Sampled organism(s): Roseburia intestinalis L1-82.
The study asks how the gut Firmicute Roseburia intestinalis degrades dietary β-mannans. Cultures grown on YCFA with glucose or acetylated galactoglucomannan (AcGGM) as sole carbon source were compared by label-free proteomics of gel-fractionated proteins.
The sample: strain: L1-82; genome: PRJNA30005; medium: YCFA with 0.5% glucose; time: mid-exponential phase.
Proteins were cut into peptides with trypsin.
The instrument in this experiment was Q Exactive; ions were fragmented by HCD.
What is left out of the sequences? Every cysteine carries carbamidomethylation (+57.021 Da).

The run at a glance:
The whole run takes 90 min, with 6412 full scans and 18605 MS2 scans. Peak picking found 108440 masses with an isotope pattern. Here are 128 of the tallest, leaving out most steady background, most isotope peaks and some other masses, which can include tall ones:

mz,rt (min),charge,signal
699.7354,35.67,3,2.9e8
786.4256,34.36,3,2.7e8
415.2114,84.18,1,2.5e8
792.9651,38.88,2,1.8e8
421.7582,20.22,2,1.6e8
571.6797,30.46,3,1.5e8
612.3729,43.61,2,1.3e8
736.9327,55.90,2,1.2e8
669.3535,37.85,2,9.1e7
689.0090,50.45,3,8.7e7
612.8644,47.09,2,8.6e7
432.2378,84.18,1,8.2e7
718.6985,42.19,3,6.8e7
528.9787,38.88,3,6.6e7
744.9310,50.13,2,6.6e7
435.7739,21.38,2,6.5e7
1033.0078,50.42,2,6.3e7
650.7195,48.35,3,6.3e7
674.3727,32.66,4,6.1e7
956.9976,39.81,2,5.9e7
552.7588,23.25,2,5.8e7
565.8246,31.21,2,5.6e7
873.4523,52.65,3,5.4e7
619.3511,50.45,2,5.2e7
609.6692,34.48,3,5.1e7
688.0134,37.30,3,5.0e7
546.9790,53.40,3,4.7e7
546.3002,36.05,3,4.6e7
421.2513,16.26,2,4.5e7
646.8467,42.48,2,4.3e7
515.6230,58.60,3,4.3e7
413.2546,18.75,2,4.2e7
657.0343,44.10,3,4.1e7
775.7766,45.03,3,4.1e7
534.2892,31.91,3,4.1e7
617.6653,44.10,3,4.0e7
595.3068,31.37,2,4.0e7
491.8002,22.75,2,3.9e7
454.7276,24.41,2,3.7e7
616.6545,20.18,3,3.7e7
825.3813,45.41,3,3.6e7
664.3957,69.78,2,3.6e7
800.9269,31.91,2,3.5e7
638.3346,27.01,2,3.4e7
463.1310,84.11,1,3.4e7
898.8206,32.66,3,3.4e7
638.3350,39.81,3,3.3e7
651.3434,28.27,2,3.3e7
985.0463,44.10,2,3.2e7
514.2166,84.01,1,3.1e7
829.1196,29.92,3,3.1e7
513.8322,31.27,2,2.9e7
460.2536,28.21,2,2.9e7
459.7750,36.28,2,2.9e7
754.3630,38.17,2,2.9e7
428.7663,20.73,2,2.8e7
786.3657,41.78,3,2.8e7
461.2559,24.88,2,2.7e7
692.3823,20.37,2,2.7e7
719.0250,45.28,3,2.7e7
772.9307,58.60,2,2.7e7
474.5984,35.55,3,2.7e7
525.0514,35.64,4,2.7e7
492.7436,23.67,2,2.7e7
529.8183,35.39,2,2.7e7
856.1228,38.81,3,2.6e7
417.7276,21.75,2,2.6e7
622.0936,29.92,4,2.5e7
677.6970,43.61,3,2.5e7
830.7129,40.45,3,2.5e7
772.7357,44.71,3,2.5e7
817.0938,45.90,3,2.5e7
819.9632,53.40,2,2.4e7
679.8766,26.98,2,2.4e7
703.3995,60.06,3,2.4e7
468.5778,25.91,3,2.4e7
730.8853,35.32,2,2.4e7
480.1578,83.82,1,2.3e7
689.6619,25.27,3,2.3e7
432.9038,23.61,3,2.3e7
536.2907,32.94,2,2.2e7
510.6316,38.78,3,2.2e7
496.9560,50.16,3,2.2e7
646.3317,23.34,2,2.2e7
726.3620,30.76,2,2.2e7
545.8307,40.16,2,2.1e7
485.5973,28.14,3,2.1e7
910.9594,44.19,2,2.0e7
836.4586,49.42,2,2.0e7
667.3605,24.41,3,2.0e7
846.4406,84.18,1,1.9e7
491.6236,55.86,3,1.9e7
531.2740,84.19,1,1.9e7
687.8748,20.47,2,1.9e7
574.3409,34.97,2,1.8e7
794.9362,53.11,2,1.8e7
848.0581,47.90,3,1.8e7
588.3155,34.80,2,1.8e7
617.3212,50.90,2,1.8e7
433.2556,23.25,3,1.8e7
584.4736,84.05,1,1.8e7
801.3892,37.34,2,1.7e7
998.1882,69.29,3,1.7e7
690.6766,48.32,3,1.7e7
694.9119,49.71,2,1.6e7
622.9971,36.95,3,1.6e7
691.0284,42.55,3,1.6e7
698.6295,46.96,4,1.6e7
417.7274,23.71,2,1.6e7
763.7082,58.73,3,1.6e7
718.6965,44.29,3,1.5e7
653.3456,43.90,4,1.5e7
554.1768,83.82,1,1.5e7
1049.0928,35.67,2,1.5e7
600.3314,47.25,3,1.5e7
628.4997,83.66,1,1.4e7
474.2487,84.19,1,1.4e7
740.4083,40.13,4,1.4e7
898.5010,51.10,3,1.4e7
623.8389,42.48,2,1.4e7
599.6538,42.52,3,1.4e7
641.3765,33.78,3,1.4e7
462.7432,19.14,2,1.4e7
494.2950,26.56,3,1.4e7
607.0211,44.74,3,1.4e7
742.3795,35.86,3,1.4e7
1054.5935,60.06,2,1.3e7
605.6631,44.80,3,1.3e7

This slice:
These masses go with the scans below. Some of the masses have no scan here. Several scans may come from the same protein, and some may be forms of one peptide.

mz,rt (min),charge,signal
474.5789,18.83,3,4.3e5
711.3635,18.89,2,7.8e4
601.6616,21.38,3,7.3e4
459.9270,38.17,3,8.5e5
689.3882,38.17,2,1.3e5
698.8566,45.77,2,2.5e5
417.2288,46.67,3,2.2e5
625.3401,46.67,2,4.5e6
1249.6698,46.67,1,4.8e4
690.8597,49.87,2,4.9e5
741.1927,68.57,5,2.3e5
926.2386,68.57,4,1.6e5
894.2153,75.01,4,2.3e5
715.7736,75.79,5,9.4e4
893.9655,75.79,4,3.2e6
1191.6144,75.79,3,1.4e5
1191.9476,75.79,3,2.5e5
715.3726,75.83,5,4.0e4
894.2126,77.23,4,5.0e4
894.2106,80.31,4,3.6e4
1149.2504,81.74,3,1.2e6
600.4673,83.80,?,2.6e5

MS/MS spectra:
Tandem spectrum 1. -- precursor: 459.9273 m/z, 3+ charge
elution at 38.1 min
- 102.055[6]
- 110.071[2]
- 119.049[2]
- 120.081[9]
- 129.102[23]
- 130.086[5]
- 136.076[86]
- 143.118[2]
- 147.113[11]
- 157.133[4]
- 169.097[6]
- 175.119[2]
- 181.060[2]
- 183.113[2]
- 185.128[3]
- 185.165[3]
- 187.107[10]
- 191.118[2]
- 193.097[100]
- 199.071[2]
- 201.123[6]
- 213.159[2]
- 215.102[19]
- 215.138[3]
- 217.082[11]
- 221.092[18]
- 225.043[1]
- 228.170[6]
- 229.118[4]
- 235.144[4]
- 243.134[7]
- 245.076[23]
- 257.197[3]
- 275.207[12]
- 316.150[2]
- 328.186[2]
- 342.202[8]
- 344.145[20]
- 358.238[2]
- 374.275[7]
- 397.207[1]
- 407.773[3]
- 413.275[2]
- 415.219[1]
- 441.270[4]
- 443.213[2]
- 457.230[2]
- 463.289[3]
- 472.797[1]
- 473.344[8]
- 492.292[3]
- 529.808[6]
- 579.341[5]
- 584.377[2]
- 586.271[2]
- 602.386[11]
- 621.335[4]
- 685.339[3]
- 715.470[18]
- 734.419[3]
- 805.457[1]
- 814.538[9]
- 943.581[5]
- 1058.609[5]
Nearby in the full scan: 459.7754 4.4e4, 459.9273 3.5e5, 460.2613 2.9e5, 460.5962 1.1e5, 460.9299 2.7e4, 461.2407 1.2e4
Interpretation: GYVDEVLEVVKK
Estimated probability: 99%
Source protein: Glutamate dehydrogenase (gdh, C7G5J4)
Labelled peaks: 193.097 [a2], 136.076 [imm(Y)], 129.102 [y1-H2O], 245.076 [int. DE], 344.145 [int. VDE], 215.102 [int. VD], 715.470 [y6], 221.092 [b2], 275.207 [y2], 217.082 [int. DE-CO], 602.386 [y5], 147.113 [y1], 187.107 [int. VD-CO], 814.538 [y7], 342.202 [int. EVL], 473.344 [y4], 374.275 [y3], 243.134 [int. LE], 529.808 [y9++], 102.055 [imm(E)], 228.170 [int. VK], 201.123 [int. EV-CO], 130.086 [y1-NH3], 1058.609 [y9], 943.581 [y8], 579.341 [y10++], 441.270 [int. VLEV], 229.118 [int. EV], 257.197 [y2-H2O], 463.289 [y8-H2O++], 215.138 [int. LE-CO], 185.165 [int. VL-CO], 407.773 [y7++], 443.213 [int. VDEV], 457.230 [int. DEVL], 213.159 [int. VL], 584.377 [y5-H2O], 328.186 [int. EVV], 358.238 [y6++]

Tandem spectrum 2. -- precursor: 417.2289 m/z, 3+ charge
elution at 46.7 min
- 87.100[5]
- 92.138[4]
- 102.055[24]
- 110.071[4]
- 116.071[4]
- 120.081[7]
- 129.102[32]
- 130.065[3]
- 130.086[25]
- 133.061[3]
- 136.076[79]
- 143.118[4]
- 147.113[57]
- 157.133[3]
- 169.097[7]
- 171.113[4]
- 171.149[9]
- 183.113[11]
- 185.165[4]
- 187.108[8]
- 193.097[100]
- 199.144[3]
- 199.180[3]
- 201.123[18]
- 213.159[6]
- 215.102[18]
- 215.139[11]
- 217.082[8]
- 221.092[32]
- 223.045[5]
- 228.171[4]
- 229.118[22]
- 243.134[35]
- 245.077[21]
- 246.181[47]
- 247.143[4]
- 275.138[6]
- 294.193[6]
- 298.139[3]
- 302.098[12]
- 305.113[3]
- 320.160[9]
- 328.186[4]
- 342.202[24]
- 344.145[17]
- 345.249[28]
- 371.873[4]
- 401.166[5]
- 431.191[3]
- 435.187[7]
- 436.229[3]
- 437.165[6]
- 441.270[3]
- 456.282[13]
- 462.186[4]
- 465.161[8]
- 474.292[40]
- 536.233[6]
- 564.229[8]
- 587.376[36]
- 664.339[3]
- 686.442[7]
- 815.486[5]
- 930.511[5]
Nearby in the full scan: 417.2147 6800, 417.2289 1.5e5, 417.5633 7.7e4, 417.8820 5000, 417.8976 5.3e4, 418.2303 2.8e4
Compared with scan 1, the neutral mass is about 128.10 Da lighter. Recurring here: that scan's b2 and y1. Moved by the same mass, divided by the ion's charge: that scan's y3 to 246.181 (y2 here), y4 to 345.249 (y3 here), y5 to 474.292 (y4 here), y6 to 587.376 (y5 here), y6++ to 294.193 (y5++ here).
Interpretation: GYVDEVLEVVK
Estimated probability: 99%
Source protein: Glutamate dehydrogenase (gdh, C7G5J4)
Labelled peaks: 193.097 [a2], 136.076 [imm(Y)], 147.113 [y1], 246.181 [y2], 474.292 [y4], 587.376 [y5], 243.134 [int. LE], 129.102 [y1-H2O], 221.092 [b2], 345.249 [y3], 130.086 [y1-NH3], 342.202 [int. EVL], 102.055 [imm(E)], 229.118 [int. EV], 245.077 [int. DE], 201.123 [int. EV-CO], 215.102 [int. VD], 344.145 [int. VDE], 456.282 [y4-H2O], 215.139 [int. LE-CO], 320.160 [b3], 171.149 [int. VV-CO], 187.108 [int. VD-CO], 217.082 [int. DE-CO], 564.229 [b5], 686.442 [y6], 435.187 [b4], 213.159 [int. VL], 536.233 [a5], 294.193 [y5++], 815.486 [y7], 930.511 [y8], 228.171 [y2-H2O], 328.186 [int. EVV], 185.165 [int. VL-CO], 199.144 [int. VV], 441.270 [int. VLEV]

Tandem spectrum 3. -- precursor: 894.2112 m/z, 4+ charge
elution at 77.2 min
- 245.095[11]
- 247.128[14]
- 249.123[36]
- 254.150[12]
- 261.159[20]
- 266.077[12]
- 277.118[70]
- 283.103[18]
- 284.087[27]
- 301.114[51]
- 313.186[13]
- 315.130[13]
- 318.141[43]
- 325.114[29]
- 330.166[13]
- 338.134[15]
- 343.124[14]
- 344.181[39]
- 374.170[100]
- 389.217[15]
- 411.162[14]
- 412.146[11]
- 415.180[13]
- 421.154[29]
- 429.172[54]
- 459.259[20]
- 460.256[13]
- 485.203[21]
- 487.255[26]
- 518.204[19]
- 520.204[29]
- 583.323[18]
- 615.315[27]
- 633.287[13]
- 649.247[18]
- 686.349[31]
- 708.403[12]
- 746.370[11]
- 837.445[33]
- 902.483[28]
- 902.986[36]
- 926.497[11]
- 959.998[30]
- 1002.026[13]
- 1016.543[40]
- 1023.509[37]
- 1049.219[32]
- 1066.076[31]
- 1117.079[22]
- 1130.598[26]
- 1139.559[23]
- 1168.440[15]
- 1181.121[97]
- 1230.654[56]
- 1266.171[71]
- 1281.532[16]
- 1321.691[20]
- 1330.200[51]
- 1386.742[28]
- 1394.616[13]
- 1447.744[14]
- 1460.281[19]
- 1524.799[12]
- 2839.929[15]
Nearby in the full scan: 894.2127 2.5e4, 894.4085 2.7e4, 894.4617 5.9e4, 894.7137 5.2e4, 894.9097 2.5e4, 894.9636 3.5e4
Interpretation: NADQPEFLQAVTEVLDSLRPVIDAN[+0.9840]EELYRK
Estimated probability: 95%
Source protein: Glutamate dehydrogenase (gdh, C7G5J4)
Labelled peaks: 374.170 [int. PEF], 1181.121 [y20++], 1266.171 [y22++], 277.118 [int. EF], 1230.654 [y21++], 429.172 [b4], 1330.200 [y23++], 301.114 [b3], 1016.543 [y17++], 1023.509 [y8], 902.986 [y15++ isotope], 249.123 [int. EF-CO], 837.445 [y6], 1049.219 [y27+++], 686.349 [int. PEFLQA], 1066.076 [y18++], 959.998 [y16++], 902.483 [y15++], 1386.742 [y24++], 615.315 [int. PEFLQ], 284.087 [b3-NH3], 487.255 [int. PEFL], 1130.598 [y19++], 261.159 [int. FL], 1321.691 [y23-NH3++], 1460.281 [y25++], 283.103 [b3-H2O], 389.217 [int. FLQ], 411.162 [b4-H2O], 1447.744 [y12], 460.256 [int. FLQA], 313.186 [int. LQA], 315.130 [int. ADQ], 330.166 [int. VTE], 415.180 [int. IDAN[+0.9840]], 708.403 [y5], 1524.799 [y26++], 412.146 [b4-NH3]

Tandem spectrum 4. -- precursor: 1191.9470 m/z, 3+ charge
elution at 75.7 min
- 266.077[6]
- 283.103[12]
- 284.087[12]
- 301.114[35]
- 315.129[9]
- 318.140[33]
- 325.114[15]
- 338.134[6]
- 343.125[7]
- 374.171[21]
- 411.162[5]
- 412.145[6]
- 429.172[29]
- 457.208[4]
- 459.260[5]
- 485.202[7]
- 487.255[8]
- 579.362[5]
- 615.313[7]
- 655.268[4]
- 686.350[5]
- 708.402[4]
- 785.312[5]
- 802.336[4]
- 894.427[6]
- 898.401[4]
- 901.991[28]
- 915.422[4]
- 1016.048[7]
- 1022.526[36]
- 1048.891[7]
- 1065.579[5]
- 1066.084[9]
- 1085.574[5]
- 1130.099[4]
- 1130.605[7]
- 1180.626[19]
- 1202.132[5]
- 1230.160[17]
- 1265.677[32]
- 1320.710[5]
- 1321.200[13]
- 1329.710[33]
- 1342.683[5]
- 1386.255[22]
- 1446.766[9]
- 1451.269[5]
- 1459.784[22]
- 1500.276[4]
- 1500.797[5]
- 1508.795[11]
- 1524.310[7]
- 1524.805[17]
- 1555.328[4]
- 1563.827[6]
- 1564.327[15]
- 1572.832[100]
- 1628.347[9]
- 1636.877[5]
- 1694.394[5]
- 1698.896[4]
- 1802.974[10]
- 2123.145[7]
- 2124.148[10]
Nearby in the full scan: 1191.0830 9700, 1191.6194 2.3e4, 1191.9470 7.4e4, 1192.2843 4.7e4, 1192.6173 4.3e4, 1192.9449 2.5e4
Interpretation: NADQPEFLQAVTEVLDSLRPVIDANEELYRK isolated at M+1
Estimated probability: 99%
Source protein: Glutamate dehydrogenase (gdh, C7G5J4)
Labelled peaks: 1572.832 [y27++], 1022.526 [y8], 301.114 [b3], 1329.710 [y23++], 1265.677 [y22++], 429.172 [b4], 901.991 [y15++], 1386.255 [y24++], 1459.784 [y25++], 374.171 [int. PEF], 1180.626 [y20++], 1230.160 [y21++], 1524.805 [y26++ isotope], 1564.327 [y27-NH3++], 1321.200 [y23-NH3++], 284.087 [b3-NH3], 283.103 [b3-H2O], 1802.974 [y15], 315.129 [int. ADQ], 1066.084 [y18++ isotope], 1446.766 [y12], 1628.347 [y28-NH3++], 487.255 [int. PEFL], 1016.048 [y17++], 615.313 [int. PEFLQ], 1130.605 [y19++ isotope], 1524.310 [y26++], 412.145 [b4-NH3], 1563.827 [y27-H2O++], 1320.710 [y23-H2O++], 579.362 [y4], 686.350 [int. PEFLQA], 411.162 [b4-H2O], 1065.579 [y18++], 785.312 [b7-NH3], 1451.269 [y25-NH3++], 655.268 [b6], 708.402 [y5], 1130.099 [y19++], 802.336 [b7], 915.422 [b8], 898.401 [b8-NH3]

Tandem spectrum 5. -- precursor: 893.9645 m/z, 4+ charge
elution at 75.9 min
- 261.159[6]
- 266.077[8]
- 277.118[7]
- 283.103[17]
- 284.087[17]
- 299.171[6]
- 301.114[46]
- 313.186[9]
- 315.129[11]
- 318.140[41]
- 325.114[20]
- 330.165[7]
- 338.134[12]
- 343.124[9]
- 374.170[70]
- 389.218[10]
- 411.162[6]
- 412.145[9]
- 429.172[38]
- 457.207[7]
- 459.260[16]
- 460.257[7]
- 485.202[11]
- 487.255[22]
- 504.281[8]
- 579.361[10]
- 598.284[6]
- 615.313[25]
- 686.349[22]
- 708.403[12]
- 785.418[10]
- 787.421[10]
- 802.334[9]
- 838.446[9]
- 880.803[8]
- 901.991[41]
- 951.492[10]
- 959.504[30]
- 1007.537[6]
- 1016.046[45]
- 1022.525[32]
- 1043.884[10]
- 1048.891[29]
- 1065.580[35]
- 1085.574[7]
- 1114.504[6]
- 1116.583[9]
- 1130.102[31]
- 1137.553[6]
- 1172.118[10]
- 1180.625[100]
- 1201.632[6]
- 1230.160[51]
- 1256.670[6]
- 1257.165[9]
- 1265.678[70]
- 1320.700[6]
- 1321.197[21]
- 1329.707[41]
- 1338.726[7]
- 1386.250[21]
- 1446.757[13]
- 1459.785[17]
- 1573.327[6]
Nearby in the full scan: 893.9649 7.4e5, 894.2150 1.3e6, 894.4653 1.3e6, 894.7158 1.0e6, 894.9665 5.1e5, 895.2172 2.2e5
Against scan 3, the neutral mass is about 0.99 Da lighter. Shared peaks include that scan's b3, b4 and y5. Moved by the same mass, divided by the ion's charge: scan 3's y8 to 1022.525, y12 to 1446.757, y15++ to 901.991, y16++ to 959.504, y17++ to 1016.046.
Interpretation: NADQPEFLQAVTEVLDSLRPVIDANEELYRK
Estimated probability: 99%
Source protein: Glutamate dehydrogenase (gdh, C7G5J4)
Labelled peaks: 1180.625 [y20++], 374.170 [int. PEF], 1265.678 [y22++], 1230.160 [y21++], 301.114 [b3], 1016.046 [y17++], 1329.707 [y23++], 901.991 [y15++], 429.172 [b4], 1065.580 [y18++], 1022.525 [y8], 1130.102 [y19++], 959.504 [y16++], 1048.891 [y27+++], 615.313 [int. PEFLQ], 686.349 [int. PEFLQA], 487.255 [int. PEFL], 1321.197 [y23-NH3++], 1386.250 [y24++], 1459.785 [y25++], 284.087 [b3-NH3], 283.103 [b3-H2O], 1446.757 [y12], 708.403 [y5], 315.129 [int. ADQ], 1172.118 [y20-NH3++], 787.421 [y20+++], 579.361 [y4], 389.218 [int. FLQ], 951.492 [y7], 1257.165 [y22-NH3++], 313.186 [int. LQA], 412.145 [b4-NH3], 802.334 [b7], 277.118 [int. EF], 330.165 [int. VTE], 460.257 [int. FLQA], 411.162 [b4-H2O], 299.171 [int. QAV], 261.159 [int. FL], 1007.537 [y17-NH3++], 1320.700 [y23-H2O++], 1256.670 [y22-H2O++], 1137.553 [y9]

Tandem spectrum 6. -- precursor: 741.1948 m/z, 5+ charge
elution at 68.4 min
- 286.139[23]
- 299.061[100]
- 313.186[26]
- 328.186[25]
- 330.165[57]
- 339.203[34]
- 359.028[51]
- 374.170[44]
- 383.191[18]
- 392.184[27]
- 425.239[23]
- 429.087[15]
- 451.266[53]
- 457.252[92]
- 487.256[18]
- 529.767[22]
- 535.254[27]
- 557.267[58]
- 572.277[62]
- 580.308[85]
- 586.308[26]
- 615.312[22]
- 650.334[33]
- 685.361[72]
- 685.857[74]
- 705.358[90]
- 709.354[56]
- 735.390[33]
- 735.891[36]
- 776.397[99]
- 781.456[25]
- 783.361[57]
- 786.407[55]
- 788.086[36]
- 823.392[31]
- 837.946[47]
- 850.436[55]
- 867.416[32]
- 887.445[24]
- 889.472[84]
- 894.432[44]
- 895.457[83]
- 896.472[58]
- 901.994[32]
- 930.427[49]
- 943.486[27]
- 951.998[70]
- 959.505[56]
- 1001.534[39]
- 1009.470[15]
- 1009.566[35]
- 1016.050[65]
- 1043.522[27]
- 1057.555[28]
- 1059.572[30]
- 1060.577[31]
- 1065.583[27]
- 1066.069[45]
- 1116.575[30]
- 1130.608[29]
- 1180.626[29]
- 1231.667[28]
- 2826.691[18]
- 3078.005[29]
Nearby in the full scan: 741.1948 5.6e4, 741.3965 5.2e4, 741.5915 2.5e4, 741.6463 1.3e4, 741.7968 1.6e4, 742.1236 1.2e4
Interpretation: KKNADQPEFLQAVTEVLDSLRPVIDANEELYR isolated at M+1
Estimated probability: 99%
Source protein: Glutamate dehydrogenase (gdh, C7G5J4)
Labelled peaks: 705.358 [b19+++], 580.308 [y4], 895.457 [y15++], 685.857 [b12++], 685.361 [b6], 951.998 [y16++], 330.165 [int. VTE], 709.354 [y5], 850.436 [b15++], 451.266 [y3], 837.946 [y14++], 1066.069 [y18++], 894.432 [y7], 374.170 [int. PEF], 1001.534 [y17++], 735.891 [b13++ isotope], 650.334 [b11++], 735.390 [b13++], 823.392 [y6], 1116.575 [y19++], 1057.555 [b19++], 1231.667 [b22-H2O++], 943.486 [y16-NH3++], 586.308 [b10++], 313.186 [int. LQA], 328.186 [int. VLD], 425.239 [int. PVID], 529.767 [b9++], 615.312 [int. PEFLQ], 487.256 [int. PEFL], 1009.470 [y8]

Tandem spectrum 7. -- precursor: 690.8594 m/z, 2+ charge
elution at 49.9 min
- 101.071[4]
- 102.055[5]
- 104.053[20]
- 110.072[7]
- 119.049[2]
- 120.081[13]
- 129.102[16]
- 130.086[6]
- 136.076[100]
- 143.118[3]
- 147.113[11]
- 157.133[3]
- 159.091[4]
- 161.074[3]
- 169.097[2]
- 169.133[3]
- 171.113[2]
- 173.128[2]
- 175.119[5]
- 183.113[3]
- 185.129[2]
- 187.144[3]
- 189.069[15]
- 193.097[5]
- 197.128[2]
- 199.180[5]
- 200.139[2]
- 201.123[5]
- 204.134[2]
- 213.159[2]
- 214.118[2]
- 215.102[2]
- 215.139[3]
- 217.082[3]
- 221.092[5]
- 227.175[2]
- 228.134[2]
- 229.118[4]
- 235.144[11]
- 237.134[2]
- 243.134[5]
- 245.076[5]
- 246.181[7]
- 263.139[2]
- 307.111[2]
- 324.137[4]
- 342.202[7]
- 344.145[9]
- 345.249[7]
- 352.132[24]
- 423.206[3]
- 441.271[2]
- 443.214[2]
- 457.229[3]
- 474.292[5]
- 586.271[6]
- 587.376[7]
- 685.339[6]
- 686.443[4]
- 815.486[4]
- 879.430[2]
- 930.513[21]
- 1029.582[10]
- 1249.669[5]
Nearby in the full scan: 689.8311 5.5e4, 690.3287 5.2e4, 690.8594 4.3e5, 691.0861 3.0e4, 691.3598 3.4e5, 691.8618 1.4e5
Against scan 2, this peptide measures about 131.04 Da heavier. The peaks in common include that scan's y1, y2, y3, y4, y5, y6, y7 and y8. Shifted by that mass: that scan's b2 to 352.132 (b3 here).
Interpretation: MGYVDEVLEVVK
Estimated probability: 99%
Source protein: Glutamate dehydrogenase (gdh, C7G5J4)
Labelled peaks: 136.076 [imm(Y)], 352.132 [b3], 930.513 [y8], 104.053 [imm(M)], 129.102 [y1-H2O], 189.069 [b2], 147.113 [y1], 235.144 [int. YV-CO], 1029.582 [y9], 344.145 [int. VDE], 587.376 [y5], 246.181 [y2], 345.249 [y3], 342.202 [int. EVL], 130.086 [y1-NH3], 193.097 [int. GY-CO], 245.076 [int. DE], 474.292 [y4], 102.055 [imm(E)], 221.092 [int. GY], 201.123 [int. EV-CO], 243.134 [int. LE], 1249.669 [y11], 815.486 [y7], 324.137 [a3], 229.118 [int. EV], 686.443 [y6], 215.139 [int. LE-CO], 457.229 [int. DEVL], 217.082 [int. DE-CO], 161.074 [a2], 215.102 [int. VD], 443.214 [int. VDEV], 441.271 [int. VLEV], 213.159 [int. VL], 263.139 [int. YV]

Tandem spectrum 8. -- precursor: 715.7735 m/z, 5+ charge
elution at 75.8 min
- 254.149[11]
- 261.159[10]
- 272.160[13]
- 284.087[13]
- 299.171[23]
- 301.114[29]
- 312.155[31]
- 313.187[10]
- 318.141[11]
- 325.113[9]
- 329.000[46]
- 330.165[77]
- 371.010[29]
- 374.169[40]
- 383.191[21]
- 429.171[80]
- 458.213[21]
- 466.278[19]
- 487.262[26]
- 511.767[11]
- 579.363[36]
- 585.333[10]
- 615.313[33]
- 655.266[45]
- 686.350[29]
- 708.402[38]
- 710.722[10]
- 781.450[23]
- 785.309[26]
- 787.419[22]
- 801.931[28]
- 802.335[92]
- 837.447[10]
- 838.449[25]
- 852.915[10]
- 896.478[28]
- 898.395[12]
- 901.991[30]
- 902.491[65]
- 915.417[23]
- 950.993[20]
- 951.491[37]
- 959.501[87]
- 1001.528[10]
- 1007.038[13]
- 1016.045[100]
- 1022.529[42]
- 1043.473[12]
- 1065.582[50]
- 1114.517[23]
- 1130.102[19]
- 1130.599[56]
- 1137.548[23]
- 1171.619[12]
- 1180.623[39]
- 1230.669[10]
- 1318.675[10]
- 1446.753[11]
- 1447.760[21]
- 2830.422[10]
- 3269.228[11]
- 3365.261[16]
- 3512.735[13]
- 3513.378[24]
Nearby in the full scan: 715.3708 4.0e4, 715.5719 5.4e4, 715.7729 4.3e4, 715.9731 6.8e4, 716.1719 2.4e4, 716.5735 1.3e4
Interpretation: NADQPEFLQAVTEVLDSLRPVIDANEELYRK isolated at M+2
Estimated probability: 99%
Source protein: Glutamate dehydrogenase (gdh, C7G5J4)
Labelled peaks: 1016.045 [y17++], 802.335 [b7], 959.501 [y16++], 429.171 [b4], 330.165 [int. VTE], 902.491 [y15++ isotope], 1130.599 [y19++ isotope], 1065.582 [y18++], 655.266 [b6], 1022.529 [y8], 374.169 [int. PEF], 1180.623 [y20++], 708.402 [y5], 951.491 [y7], 579.363 [y4], 615.313 [int. PEFLQ], 312.155 [int. VTE-H2O], 901.991 [y15++], 301.114 [b3], 686.350 [int. PEFLQA], 801.931 [y13++], 785.309 [b7-NH3], 838.449 [y6 isotope], 915.417 [b8], 299.171 [int. QAV], 1137.548 [y9], 1114.517 [b10], 787.419 [y20+++], 1447.760 [y12 isotope], 950.993 [y16-NH3++], 1130.102 [y19++], 466.278 [y3], 272.160 [int. AVT], 284.087 [b3-NH3], 1007.038 [y17-H2O++], 1043.473 [b9], 1171.619 [y20-H2O++], 898.395 [b8-NH3], 254.149 [int. AVT-H2O], 511.767 [y8++], 1446.753 [y12], 710.722 [y18+++], 837.447 [y6], 261.159 [int. FL], 313.187 [int. LQA]

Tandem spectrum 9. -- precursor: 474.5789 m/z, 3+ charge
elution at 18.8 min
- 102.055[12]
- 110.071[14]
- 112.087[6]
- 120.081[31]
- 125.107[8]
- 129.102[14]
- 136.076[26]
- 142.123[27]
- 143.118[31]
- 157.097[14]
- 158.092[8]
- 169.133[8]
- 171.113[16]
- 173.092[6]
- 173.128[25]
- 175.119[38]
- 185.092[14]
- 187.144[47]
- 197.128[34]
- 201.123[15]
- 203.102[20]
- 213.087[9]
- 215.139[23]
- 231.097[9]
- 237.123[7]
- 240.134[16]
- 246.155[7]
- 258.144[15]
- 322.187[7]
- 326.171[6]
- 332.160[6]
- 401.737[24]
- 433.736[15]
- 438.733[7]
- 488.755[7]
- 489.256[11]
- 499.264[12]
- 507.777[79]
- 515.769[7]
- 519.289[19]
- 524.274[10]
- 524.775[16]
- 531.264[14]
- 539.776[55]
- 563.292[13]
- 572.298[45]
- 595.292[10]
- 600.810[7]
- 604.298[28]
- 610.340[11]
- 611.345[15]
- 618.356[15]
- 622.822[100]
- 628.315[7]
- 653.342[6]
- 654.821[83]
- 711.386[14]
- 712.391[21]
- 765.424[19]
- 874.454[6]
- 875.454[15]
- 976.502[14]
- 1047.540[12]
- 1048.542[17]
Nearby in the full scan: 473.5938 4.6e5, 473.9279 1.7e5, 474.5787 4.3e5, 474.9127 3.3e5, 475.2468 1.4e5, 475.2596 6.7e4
Interpretation: ITEPDRQIM[+15.9949]FR
Estimated probability: 99%
Source protein: Glutamate dehydrogenase (gdh, C7G5J4)
Labelled peaks: 622.822 [y10-CH4SO++], 654.821 [y10++], 507.777 [y8-CH4SO++], 539.776 [y8++], 187.144 [a2], 572.298 [y9-CH4SO++], 175.119 [y1], 197.128 [b2-H2O], 120.081 [imm(F)], 604.298 [y9++], 401.737 [y6-CH4SO++], 215.139 [b2], 433.736 [y6++], 531.264 [y8-NH3++], 102.055 [imm(E)], 595.292 [y9-H2O++], 158.092 [y1-NH3], 322.187 [y2], 112.087 [imm(R-NH3)], 326.171 [b3-H2O]

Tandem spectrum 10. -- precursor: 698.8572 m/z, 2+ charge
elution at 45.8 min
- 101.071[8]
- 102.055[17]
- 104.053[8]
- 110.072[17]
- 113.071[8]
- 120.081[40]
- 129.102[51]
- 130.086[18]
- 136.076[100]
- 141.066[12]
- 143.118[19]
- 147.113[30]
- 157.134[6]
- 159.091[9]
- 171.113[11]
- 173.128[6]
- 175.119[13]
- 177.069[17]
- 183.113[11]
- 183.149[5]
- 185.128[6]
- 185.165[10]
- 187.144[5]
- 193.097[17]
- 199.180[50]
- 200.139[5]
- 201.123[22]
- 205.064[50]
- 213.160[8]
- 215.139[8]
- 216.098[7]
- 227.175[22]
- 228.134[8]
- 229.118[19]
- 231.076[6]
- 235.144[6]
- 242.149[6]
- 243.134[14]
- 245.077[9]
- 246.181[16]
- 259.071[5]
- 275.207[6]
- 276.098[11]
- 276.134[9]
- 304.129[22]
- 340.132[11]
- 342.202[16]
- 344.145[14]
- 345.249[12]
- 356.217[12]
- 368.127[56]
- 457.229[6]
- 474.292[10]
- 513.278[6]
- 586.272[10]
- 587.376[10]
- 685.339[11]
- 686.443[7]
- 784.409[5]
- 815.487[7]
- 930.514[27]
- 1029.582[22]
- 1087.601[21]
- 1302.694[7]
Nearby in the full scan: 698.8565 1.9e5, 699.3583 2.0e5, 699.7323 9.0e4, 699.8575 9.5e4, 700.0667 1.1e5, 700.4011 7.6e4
Relative to scan 7, the neutral mass is about 16.00 Da heavier. The peaks in common include scan 7's y2, y3, y4, y5, y6, y7, y8 and y9. Moved by the same mass: that scan's b2 to 205.064, b3 to 368.127.
Interpretation: M[+15.9949]GYVDEVLEVVK
Estimated probability: 99%
Source protein: Glutamate dehydrogenase (gdh, C7G5J4)
Labelled peaks: 136.076 [imm(Y)], 368.127 [b3], 129.102 [y1-H2O], 205.064 [b2], 147.113 [y1], 930.514 [y8], 1029.582 [y9], 304.129 [b3-CH4SO], 130.086 [y1-NH3], 102.055 [imm(E)], 177.069 [a2], 342.202 [int. EVL], 246.181 [y2], 344.145 [int. VDE], 345.249 [y3], 141.066 [b2-CH4SO], 340.132 [a3], 474.292 [y4], 587.376 [y5], 104.053 [imm(M)], 686.443 [y6], 815.487 [y7], 457.229 [int. DEVL]

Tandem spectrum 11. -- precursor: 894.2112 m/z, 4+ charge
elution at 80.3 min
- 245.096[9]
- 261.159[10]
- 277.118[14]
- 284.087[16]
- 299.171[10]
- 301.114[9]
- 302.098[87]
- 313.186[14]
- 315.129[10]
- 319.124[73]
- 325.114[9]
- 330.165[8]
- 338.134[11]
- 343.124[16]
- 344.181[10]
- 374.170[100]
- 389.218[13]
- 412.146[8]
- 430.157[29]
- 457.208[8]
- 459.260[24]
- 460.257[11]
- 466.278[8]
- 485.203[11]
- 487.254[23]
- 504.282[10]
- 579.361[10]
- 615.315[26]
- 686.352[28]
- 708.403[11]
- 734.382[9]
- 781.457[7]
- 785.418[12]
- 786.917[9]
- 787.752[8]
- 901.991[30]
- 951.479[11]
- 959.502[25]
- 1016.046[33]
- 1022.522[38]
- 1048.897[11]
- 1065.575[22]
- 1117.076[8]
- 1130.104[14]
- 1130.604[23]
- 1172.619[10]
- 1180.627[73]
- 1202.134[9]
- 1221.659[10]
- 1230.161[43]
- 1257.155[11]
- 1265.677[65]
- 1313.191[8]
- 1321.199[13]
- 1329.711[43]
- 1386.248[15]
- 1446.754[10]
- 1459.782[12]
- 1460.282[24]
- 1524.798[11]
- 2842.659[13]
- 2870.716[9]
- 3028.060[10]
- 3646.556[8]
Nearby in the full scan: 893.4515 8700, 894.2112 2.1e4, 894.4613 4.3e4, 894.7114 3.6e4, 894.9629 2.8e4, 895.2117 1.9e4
Compared with scan 5, the neutral mass is about 0.99 Da heavier. Recurring here: that scan's y19++, y20++, y21++, y22++, y23++, y24++, y25++ and y27+++. Shifted by that mass: scan 5's b3 to 302.098, b4 to 430.157.
Interpretation: N[+0.9840]ADQPEFLQAVTEVLDSLRPVIDANEELYRK
Estimated probability: 75%
Alternative assignments: NADQ[+0.9840]PEFLQAVTEVLDSLRPVIDANEELYRK (confidence 20%)
The site of the modification is ambiguous.
Source protein: Glutamate dehydrogenase (gdh, C7G5J4)
Labelled peaks, assuming the first: 374.170 [int. PEF], 302.098 [b3], 1180.627 [y20++], 1265.677 [y22++], 1329.711 [y23++], 1230.161 [y21++], 1022.522 [y8], 1016.046 [y17++], 901.991 [y15++], 430.157 [b4], 686.352 [int. PEFLQA], 615.315 [int. PEFLQ], 959.502 [y16++], 1460.282 [y25++ isotope], 487.254 [int. PEFL], 1130.604 [y19++ isotope], 1065.575 [y18++], 284.087 [b3-H2O], 1386.248 [y24++], 313.186 [int. LQA], 277.118 [int. EF], 1130.104 [y19++], 1321.199 [y23-NH3++], 389.218 [int. FLQ], 1459.782 [y25++], 708.403 [y5], 460.257 [int. FLQA], 1048.897 [y27+++], 1257.155 [y22-NH3++], 315.129 [int. ADQ], 579.361 [y4], 1446.754 [y12], 299.171 [int. QAV], 261.159 [int. FL], 301.114 [int. DAN], 466.278 [y3], 330.165 [int. VTE], 412.146 [b4-H2O]

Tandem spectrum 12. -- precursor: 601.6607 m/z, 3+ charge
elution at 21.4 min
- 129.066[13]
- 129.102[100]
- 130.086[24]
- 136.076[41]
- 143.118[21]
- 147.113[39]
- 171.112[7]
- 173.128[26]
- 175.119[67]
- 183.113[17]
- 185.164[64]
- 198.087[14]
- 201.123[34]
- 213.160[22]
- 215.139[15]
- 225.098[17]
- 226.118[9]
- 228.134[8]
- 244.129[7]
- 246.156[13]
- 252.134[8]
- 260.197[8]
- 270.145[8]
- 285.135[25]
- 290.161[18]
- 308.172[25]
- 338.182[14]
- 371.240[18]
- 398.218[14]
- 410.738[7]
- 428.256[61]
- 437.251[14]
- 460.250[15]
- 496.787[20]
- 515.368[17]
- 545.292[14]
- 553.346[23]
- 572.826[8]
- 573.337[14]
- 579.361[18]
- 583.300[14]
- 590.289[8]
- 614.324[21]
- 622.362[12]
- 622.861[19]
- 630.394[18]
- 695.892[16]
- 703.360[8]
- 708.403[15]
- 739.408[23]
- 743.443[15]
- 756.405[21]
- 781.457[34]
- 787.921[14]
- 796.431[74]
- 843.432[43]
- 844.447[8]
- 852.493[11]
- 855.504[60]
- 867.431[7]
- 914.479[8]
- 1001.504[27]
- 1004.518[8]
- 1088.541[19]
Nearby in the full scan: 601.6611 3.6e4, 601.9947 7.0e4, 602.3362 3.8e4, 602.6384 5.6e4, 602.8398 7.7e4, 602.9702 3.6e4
Interpretation: SLRPVIDANEELYRK
Estimated probability: 99%
Source protein: Glutamate dehydrogenase (gdh, C7G5J4)
Labelled peaks: 129.102 [y1-H2O], 136.076 [imm(Y)], 147.113 [y1], 781.457 [b7], 201.123 [b2], 173.128 [a2], 130.086 [y1-NH3], 553.346 [b5], 579.361 [y4], 183.113 [b2-H2O], 708.403 [y5], 437.251 [b4-NH3], 852.493 [b8], 1004.518 [y8-H2O]

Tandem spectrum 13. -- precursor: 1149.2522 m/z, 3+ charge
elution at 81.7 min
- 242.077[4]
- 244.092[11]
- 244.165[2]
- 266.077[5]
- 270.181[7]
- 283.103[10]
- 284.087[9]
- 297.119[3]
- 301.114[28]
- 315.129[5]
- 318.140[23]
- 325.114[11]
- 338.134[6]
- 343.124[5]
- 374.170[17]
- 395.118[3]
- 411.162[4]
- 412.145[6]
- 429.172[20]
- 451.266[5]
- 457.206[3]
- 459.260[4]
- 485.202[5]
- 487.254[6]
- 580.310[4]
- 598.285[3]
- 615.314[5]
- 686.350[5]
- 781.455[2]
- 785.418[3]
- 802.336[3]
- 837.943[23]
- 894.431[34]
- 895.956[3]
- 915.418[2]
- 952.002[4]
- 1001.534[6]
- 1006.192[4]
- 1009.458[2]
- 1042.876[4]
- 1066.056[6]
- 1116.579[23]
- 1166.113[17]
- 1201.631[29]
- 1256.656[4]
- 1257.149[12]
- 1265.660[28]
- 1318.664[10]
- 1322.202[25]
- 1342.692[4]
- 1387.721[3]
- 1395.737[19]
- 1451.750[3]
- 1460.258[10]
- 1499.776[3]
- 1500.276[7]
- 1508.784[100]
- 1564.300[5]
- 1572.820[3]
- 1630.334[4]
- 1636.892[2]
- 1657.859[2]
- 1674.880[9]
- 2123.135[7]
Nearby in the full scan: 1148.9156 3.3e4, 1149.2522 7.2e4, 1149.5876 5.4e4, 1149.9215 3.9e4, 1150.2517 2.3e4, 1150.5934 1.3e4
Interpretation: NADQPEFLQAVTEVLDSLRPVIDANEELYR isolated at M+1
Estimated probability: 99%
Source protein: Glutamate dehydrogenase (gdh, C7G5J4)
Labelled peaks: 1508.784 [y26++], 894.431 [y7], 1201.631 [y21++], 301.114 [b3], 1265.660 [y22++], 1322.202 [y23++], 837.943 [y14++], 1116.579 [y19++], 429.172 [b4], 1395.737 [y24++], 1166.113 [y20++], 374.170 [int. PEF], 1257.149 [y22-NH3++], 244.092 [int. DQ], 1318.664 [y11], 283.103 [b3-H2O], 1460.258 [y25++], 1674.880 [y14], 284.087 [b3-NH3], 1500.276 [y26-NH3++], 1001.534 [y17++], 487.254 [int. PEFL], 1066.056 [y18++], 412.145 [b4-NH3], 615.314 [int. PEFLQ], 315.129 [int. ADQ], 451.266 [y3], 686.350 [int. PEFLQA], 1564.300 [y27-NH3++], 580.310 [y4], 952.002 [y16++], 411.162 [b4-H2O], 1630.334 [y28++], 1256.656 [y22-H2O++], 1499.776 [y26-H2O++], 1451.750 [y25-NH3++], 802.336 [b7], 1572.820 [y27++], 785.418 [y13-H2O++], 1657.859 [y14-NH3], 915.418 [b8], 1009.458 [y8]

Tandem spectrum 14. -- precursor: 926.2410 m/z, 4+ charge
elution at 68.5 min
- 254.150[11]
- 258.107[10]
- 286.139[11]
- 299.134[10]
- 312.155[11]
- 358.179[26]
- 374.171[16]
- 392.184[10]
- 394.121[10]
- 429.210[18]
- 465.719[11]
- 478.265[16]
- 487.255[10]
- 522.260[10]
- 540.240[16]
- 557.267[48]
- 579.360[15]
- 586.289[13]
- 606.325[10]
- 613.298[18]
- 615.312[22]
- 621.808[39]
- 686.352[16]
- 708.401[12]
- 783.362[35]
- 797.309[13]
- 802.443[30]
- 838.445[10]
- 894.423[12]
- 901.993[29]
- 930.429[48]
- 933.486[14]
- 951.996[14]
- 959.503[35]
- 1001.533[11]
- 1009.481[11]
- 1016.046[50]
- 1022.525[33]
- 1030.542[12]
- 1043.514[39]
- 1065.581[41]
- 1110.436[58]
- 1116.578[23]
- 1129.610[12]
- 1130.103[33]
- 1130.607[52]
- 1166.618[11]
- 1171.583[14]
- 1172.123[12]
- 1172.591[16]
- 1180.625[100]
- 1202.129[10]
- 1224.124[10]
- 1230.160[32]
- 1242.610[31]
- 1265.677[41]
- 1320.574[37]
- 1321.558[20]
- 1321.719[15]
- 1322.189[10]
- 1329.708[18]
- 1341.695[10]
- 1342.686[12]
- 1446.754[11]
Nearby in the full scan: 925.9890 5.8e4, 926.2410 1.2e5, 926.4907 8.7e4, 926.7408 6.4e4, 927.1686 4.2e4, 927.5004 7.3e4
Interpretation: KNADQPEFLQAVTEVLDSLRPVIDANEELYRK isolated at M+1
Estimated probability: 99%
Source protein: Glutamate dehydrogenase (gdh, C7G5J4)
Labelled peaks: 1180.625 [y20++], 1130.607 [y19++ isotope], 1016.046 [y17++], 930.429 [b8], 557.267 [b5], 1265.677 [y22++], 1065.581 [y18++], 1043.514 [b9], 621.808 [b11++], 783.362 [b7], 959.503 [y16++], 1130.103 [y19++], 1022.525 [y8], 1230.160 [y21++], 1242.610 [b11], 901.993 [y15++], 615.312 [int. PEFLQ], 613.298 [b11-NH3++], 1329.708 [y23++], 429.210 [b4], 1172.591 [b10 isotope], 686.352 [int. PEFLQA], 374.171 [int. PEF], 540.240 [b5-NH3], 579.360 [y4], 1171.583 [b10], 933.486 [y7-H2O], 586.289 [b10++], 708.401 [y5], 1446.754 [y12], 465.719 [b8++], 487.255 [int. PEFL], 392.184 [b7++], 522.260 [b9++]

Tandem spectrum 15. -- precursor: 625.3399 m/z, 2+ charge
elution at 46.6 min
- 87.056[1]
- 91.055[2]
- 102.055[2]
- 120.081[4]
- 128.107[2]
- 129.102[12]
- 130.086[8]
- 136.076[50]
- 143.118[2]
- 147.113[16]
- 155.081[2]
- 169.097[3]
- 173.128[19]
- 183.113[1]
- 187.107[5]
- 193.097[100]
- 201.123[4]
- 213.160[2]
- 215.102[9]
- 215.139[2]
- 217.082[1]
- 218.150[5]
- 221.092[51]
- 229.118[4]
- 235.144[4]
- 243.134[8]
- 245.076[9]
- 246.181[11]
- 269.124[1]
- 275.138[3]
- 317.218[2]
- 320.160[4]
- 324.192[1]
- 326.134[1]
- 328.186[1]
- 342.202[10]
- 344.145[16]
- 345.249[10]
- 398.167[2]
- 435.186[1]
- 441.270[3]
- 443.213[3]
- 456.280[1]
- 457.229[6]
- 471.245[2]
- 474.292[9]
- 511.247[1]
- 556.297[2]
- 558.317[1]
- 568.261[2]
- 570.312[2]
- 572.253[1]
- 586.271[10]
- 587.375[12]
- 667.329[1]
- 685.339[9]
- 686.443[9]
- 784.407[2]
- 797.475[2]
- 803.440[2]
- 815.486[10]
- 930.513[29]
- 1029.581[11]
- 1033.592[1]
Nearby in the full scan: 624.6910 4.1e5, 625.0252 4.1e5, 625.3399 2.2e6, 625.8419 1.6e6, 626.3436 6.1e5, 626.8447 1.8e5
Same neutral mass as scan 2, at another charge and at about the same time. Shared peaks include that scan's y1, y2, y3, y4, y5, y6, y7 and y8.
Interpretation: GYVDEVLEVVK
Estimated probability: 99%
Source protein: Glutamate dehydrogenase (gdh, C7G5J4)
Labelled peaks: 193.097 [a2], 221.092 [b2], 136.076 [imm(Y)], 930.513 [y8], 344.145 [int. VDE], 147.113 [y1], 129.102 [y1-H2O], 587.375 [y5], 1029.581 [y9], 246.181 [y2], 342.202 [int. EVL], 815.486 [y7], 345.249 [y3], 474.292 [y4], 215.102 [int. VD], 686.443 [y6], 245.076 [int. DE], 130.086 [y1-NH3], 243.134 [int. LE], 457.229 [int. DEVL], 187.107 [int. VD-CO], 201.123 [int. EV-CO], 320.160 [b3], 229.118 [int. EV], 441.270 [int. VLEV], 443.213 [int. VDEV], 471.245 [int. EVLE], 102.055 [imm(E)], 213.160 [int. VL], 215.139 [int. LE-CO], 797.475 [y7-H2O], 326.134 [int. VDE-H2O], 217.082 [int. DE-CO], 456.280 [y4-H2O], 435.186 [b4], 328.186 [int. EVV], 324.192 [int. EVL-H2O]

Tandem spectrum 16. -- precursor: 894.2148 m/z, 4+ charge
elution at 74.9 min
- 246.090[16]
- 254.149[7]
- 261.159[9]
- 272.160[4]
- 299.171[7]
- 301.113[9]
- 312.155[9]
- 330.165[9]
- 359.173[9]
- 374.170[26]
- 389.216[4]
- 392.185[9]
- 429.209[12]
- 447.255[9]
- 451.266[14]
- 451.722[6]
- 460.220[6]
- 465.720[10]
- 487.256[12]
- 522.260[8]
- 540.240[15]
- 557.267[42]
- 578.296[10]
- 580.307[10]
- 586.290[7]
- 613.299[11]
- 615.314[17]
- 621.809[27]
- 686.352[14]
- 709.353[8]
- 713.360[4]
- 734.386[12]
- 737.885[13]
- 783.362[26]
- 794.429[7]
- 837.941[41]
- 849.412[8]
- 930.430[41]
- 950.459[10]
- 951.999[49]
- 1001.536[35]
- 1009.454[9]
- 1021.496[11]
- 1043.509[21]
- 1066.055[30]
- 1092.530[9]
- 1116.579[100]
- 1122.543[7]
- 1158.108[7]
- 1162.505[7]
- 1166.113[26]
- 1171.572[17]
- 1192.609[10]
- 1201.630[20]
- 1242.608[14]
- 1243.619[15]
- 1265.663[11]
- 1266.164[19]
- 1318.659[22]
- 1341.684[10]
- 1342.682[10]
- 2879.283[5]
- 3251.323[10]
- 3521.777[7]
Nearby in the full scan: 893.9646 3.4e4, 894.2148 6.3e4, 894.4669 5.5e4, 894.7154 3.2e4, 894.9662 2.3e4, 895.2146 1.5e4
Interpretation: KNADQPEFLQAVTEVLDSLRPVIDANEELYR isolated at M+1
Estimated probability: 99%
Source protein: Glutamate dehydrogenase (gdh, C7G5J4)
Labelled peaks: 1116.579 [y19++], 951.999 [y16++], 557.267 [b5], 837.941 [y14++], 930.430 [b8], 1001.536 [y17++], 1066.055 [y18++], 621.809 [b11++], 1166.113 [y20++], 374.170 [int. PEF], 783.362 [b7], 1318.659 [y11], 1043.509 [b9], 1201.630 [y21++], 1266.164 [y22++ isotope], 615.314 [int. PEFLQ], 1171.572 [b10], 1243.619 [b11 isotope], 540.240 [b5-NH3], 1242.608 [b11], 451.266 [y3], 686.352 [int. PEFLQA], 737.885 [y12++], 487.256 [int. PEFL], 429.209 [b4], 1265.663 [y22++], 613.299 [b11-NH3++], 465.720 [b8++], 1342.682 [b12 isotope], 1341.684 [b12], 580.307 [y4], 330.165 [int. VTE], 392.185 [b7++], 312.155 [int. VTE-H2O], 261.159 [int. FL], 301.113 [int. NAD], 1009.454 [y8], 522.260 [b9++], 709.353 [y5], 586.290 [b10++], 299.171 [int. QAV], 1122.543 [y9], 254.149 [int. AVT-H2O], 794.429 [y13++], 272.160 [int. AVT], 713.360 [b13-NH3++], 389.216 [int. FLQ]

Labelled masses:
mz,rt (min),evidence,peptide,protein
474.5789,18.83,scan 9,ITEPDRQIM[+15.9949]FR,gdh
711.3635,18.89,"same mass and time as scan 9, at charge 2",ITEPDRQIM[+15.9949]FR,gdh
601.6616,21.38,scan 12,SLRPVIDANEELYRK,gdh
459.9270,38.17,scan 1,GYVDEVLEVVKK,gdh
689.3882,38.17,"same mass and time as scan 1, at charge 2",GYVDEVLEVVKK,gdh
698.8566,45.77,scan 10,M[+15.9949]GYVDEVLEVVK,gdh
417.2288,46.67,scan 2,GYVDEVLEVVK,gdh
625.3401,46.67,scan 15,GYVDEVLEVVK,gdh
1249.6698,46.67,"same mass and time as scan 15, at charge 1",GYVDEVLEVVK,gdh
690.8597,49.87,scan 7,MGYVDEVLEVVK,gdh
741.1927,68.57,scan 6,KKNADQPEFLQAVTEVLDSLRPVIDANEELYR isolated at M+1,gdh
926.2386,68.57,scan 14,KNADQPEFLQAVTEVLDSLRPVIDANEELYRK isolated at M+1,gdh
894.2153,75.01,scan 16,KNADQPEFLQAVTEVLDSLRPVIDANEELYR isolated at M+1,gdh
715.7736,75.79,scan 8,NADQPEFLQAVTEVLDSLRPVIDANEELYRK isolated at M+2,gdh
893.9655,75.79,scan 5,NADQPEFLQAVTEVLDSLRPVIDANEELYRK,gdh
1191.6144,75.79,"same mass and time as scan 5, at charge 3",NADQPEFLQAVTEVLDSLRPVIDANEELYRK,gdh
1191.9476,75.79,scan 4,NADQPEFLQAVTEVLDSLRPVIDANEELYRK isolated at M+1,gdh
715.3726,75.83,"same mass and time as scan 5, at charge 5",NADQPEFLQAVTEVLDSLRPVIDANEELYRK,gdh
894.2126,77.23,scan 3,NADQPEFLQAVTEVLDSLRPVIDAN[+0.9840]EELYRK,gdh
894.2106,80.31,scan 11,N[+0.9840]ADQPEFLQAVTEVLDSLRPVIDANEELYRK (site uncertain),gdh
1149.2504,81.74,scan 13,NADQPEFLQAVTEVLDSLRPVIDANEELYR isolated at M+1,gdh
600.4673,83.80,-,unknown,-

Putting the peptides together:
- Scans 1, 2, 3, 4, 5, 6, 7, 8, 9, 10, 11, 12, 13, 14, 15 and 16: 10 peptides of Glutamate dehydrogenase (gdh, C7G5J4). These scans cover residues 1-45 and 52-62 of its 452 residues.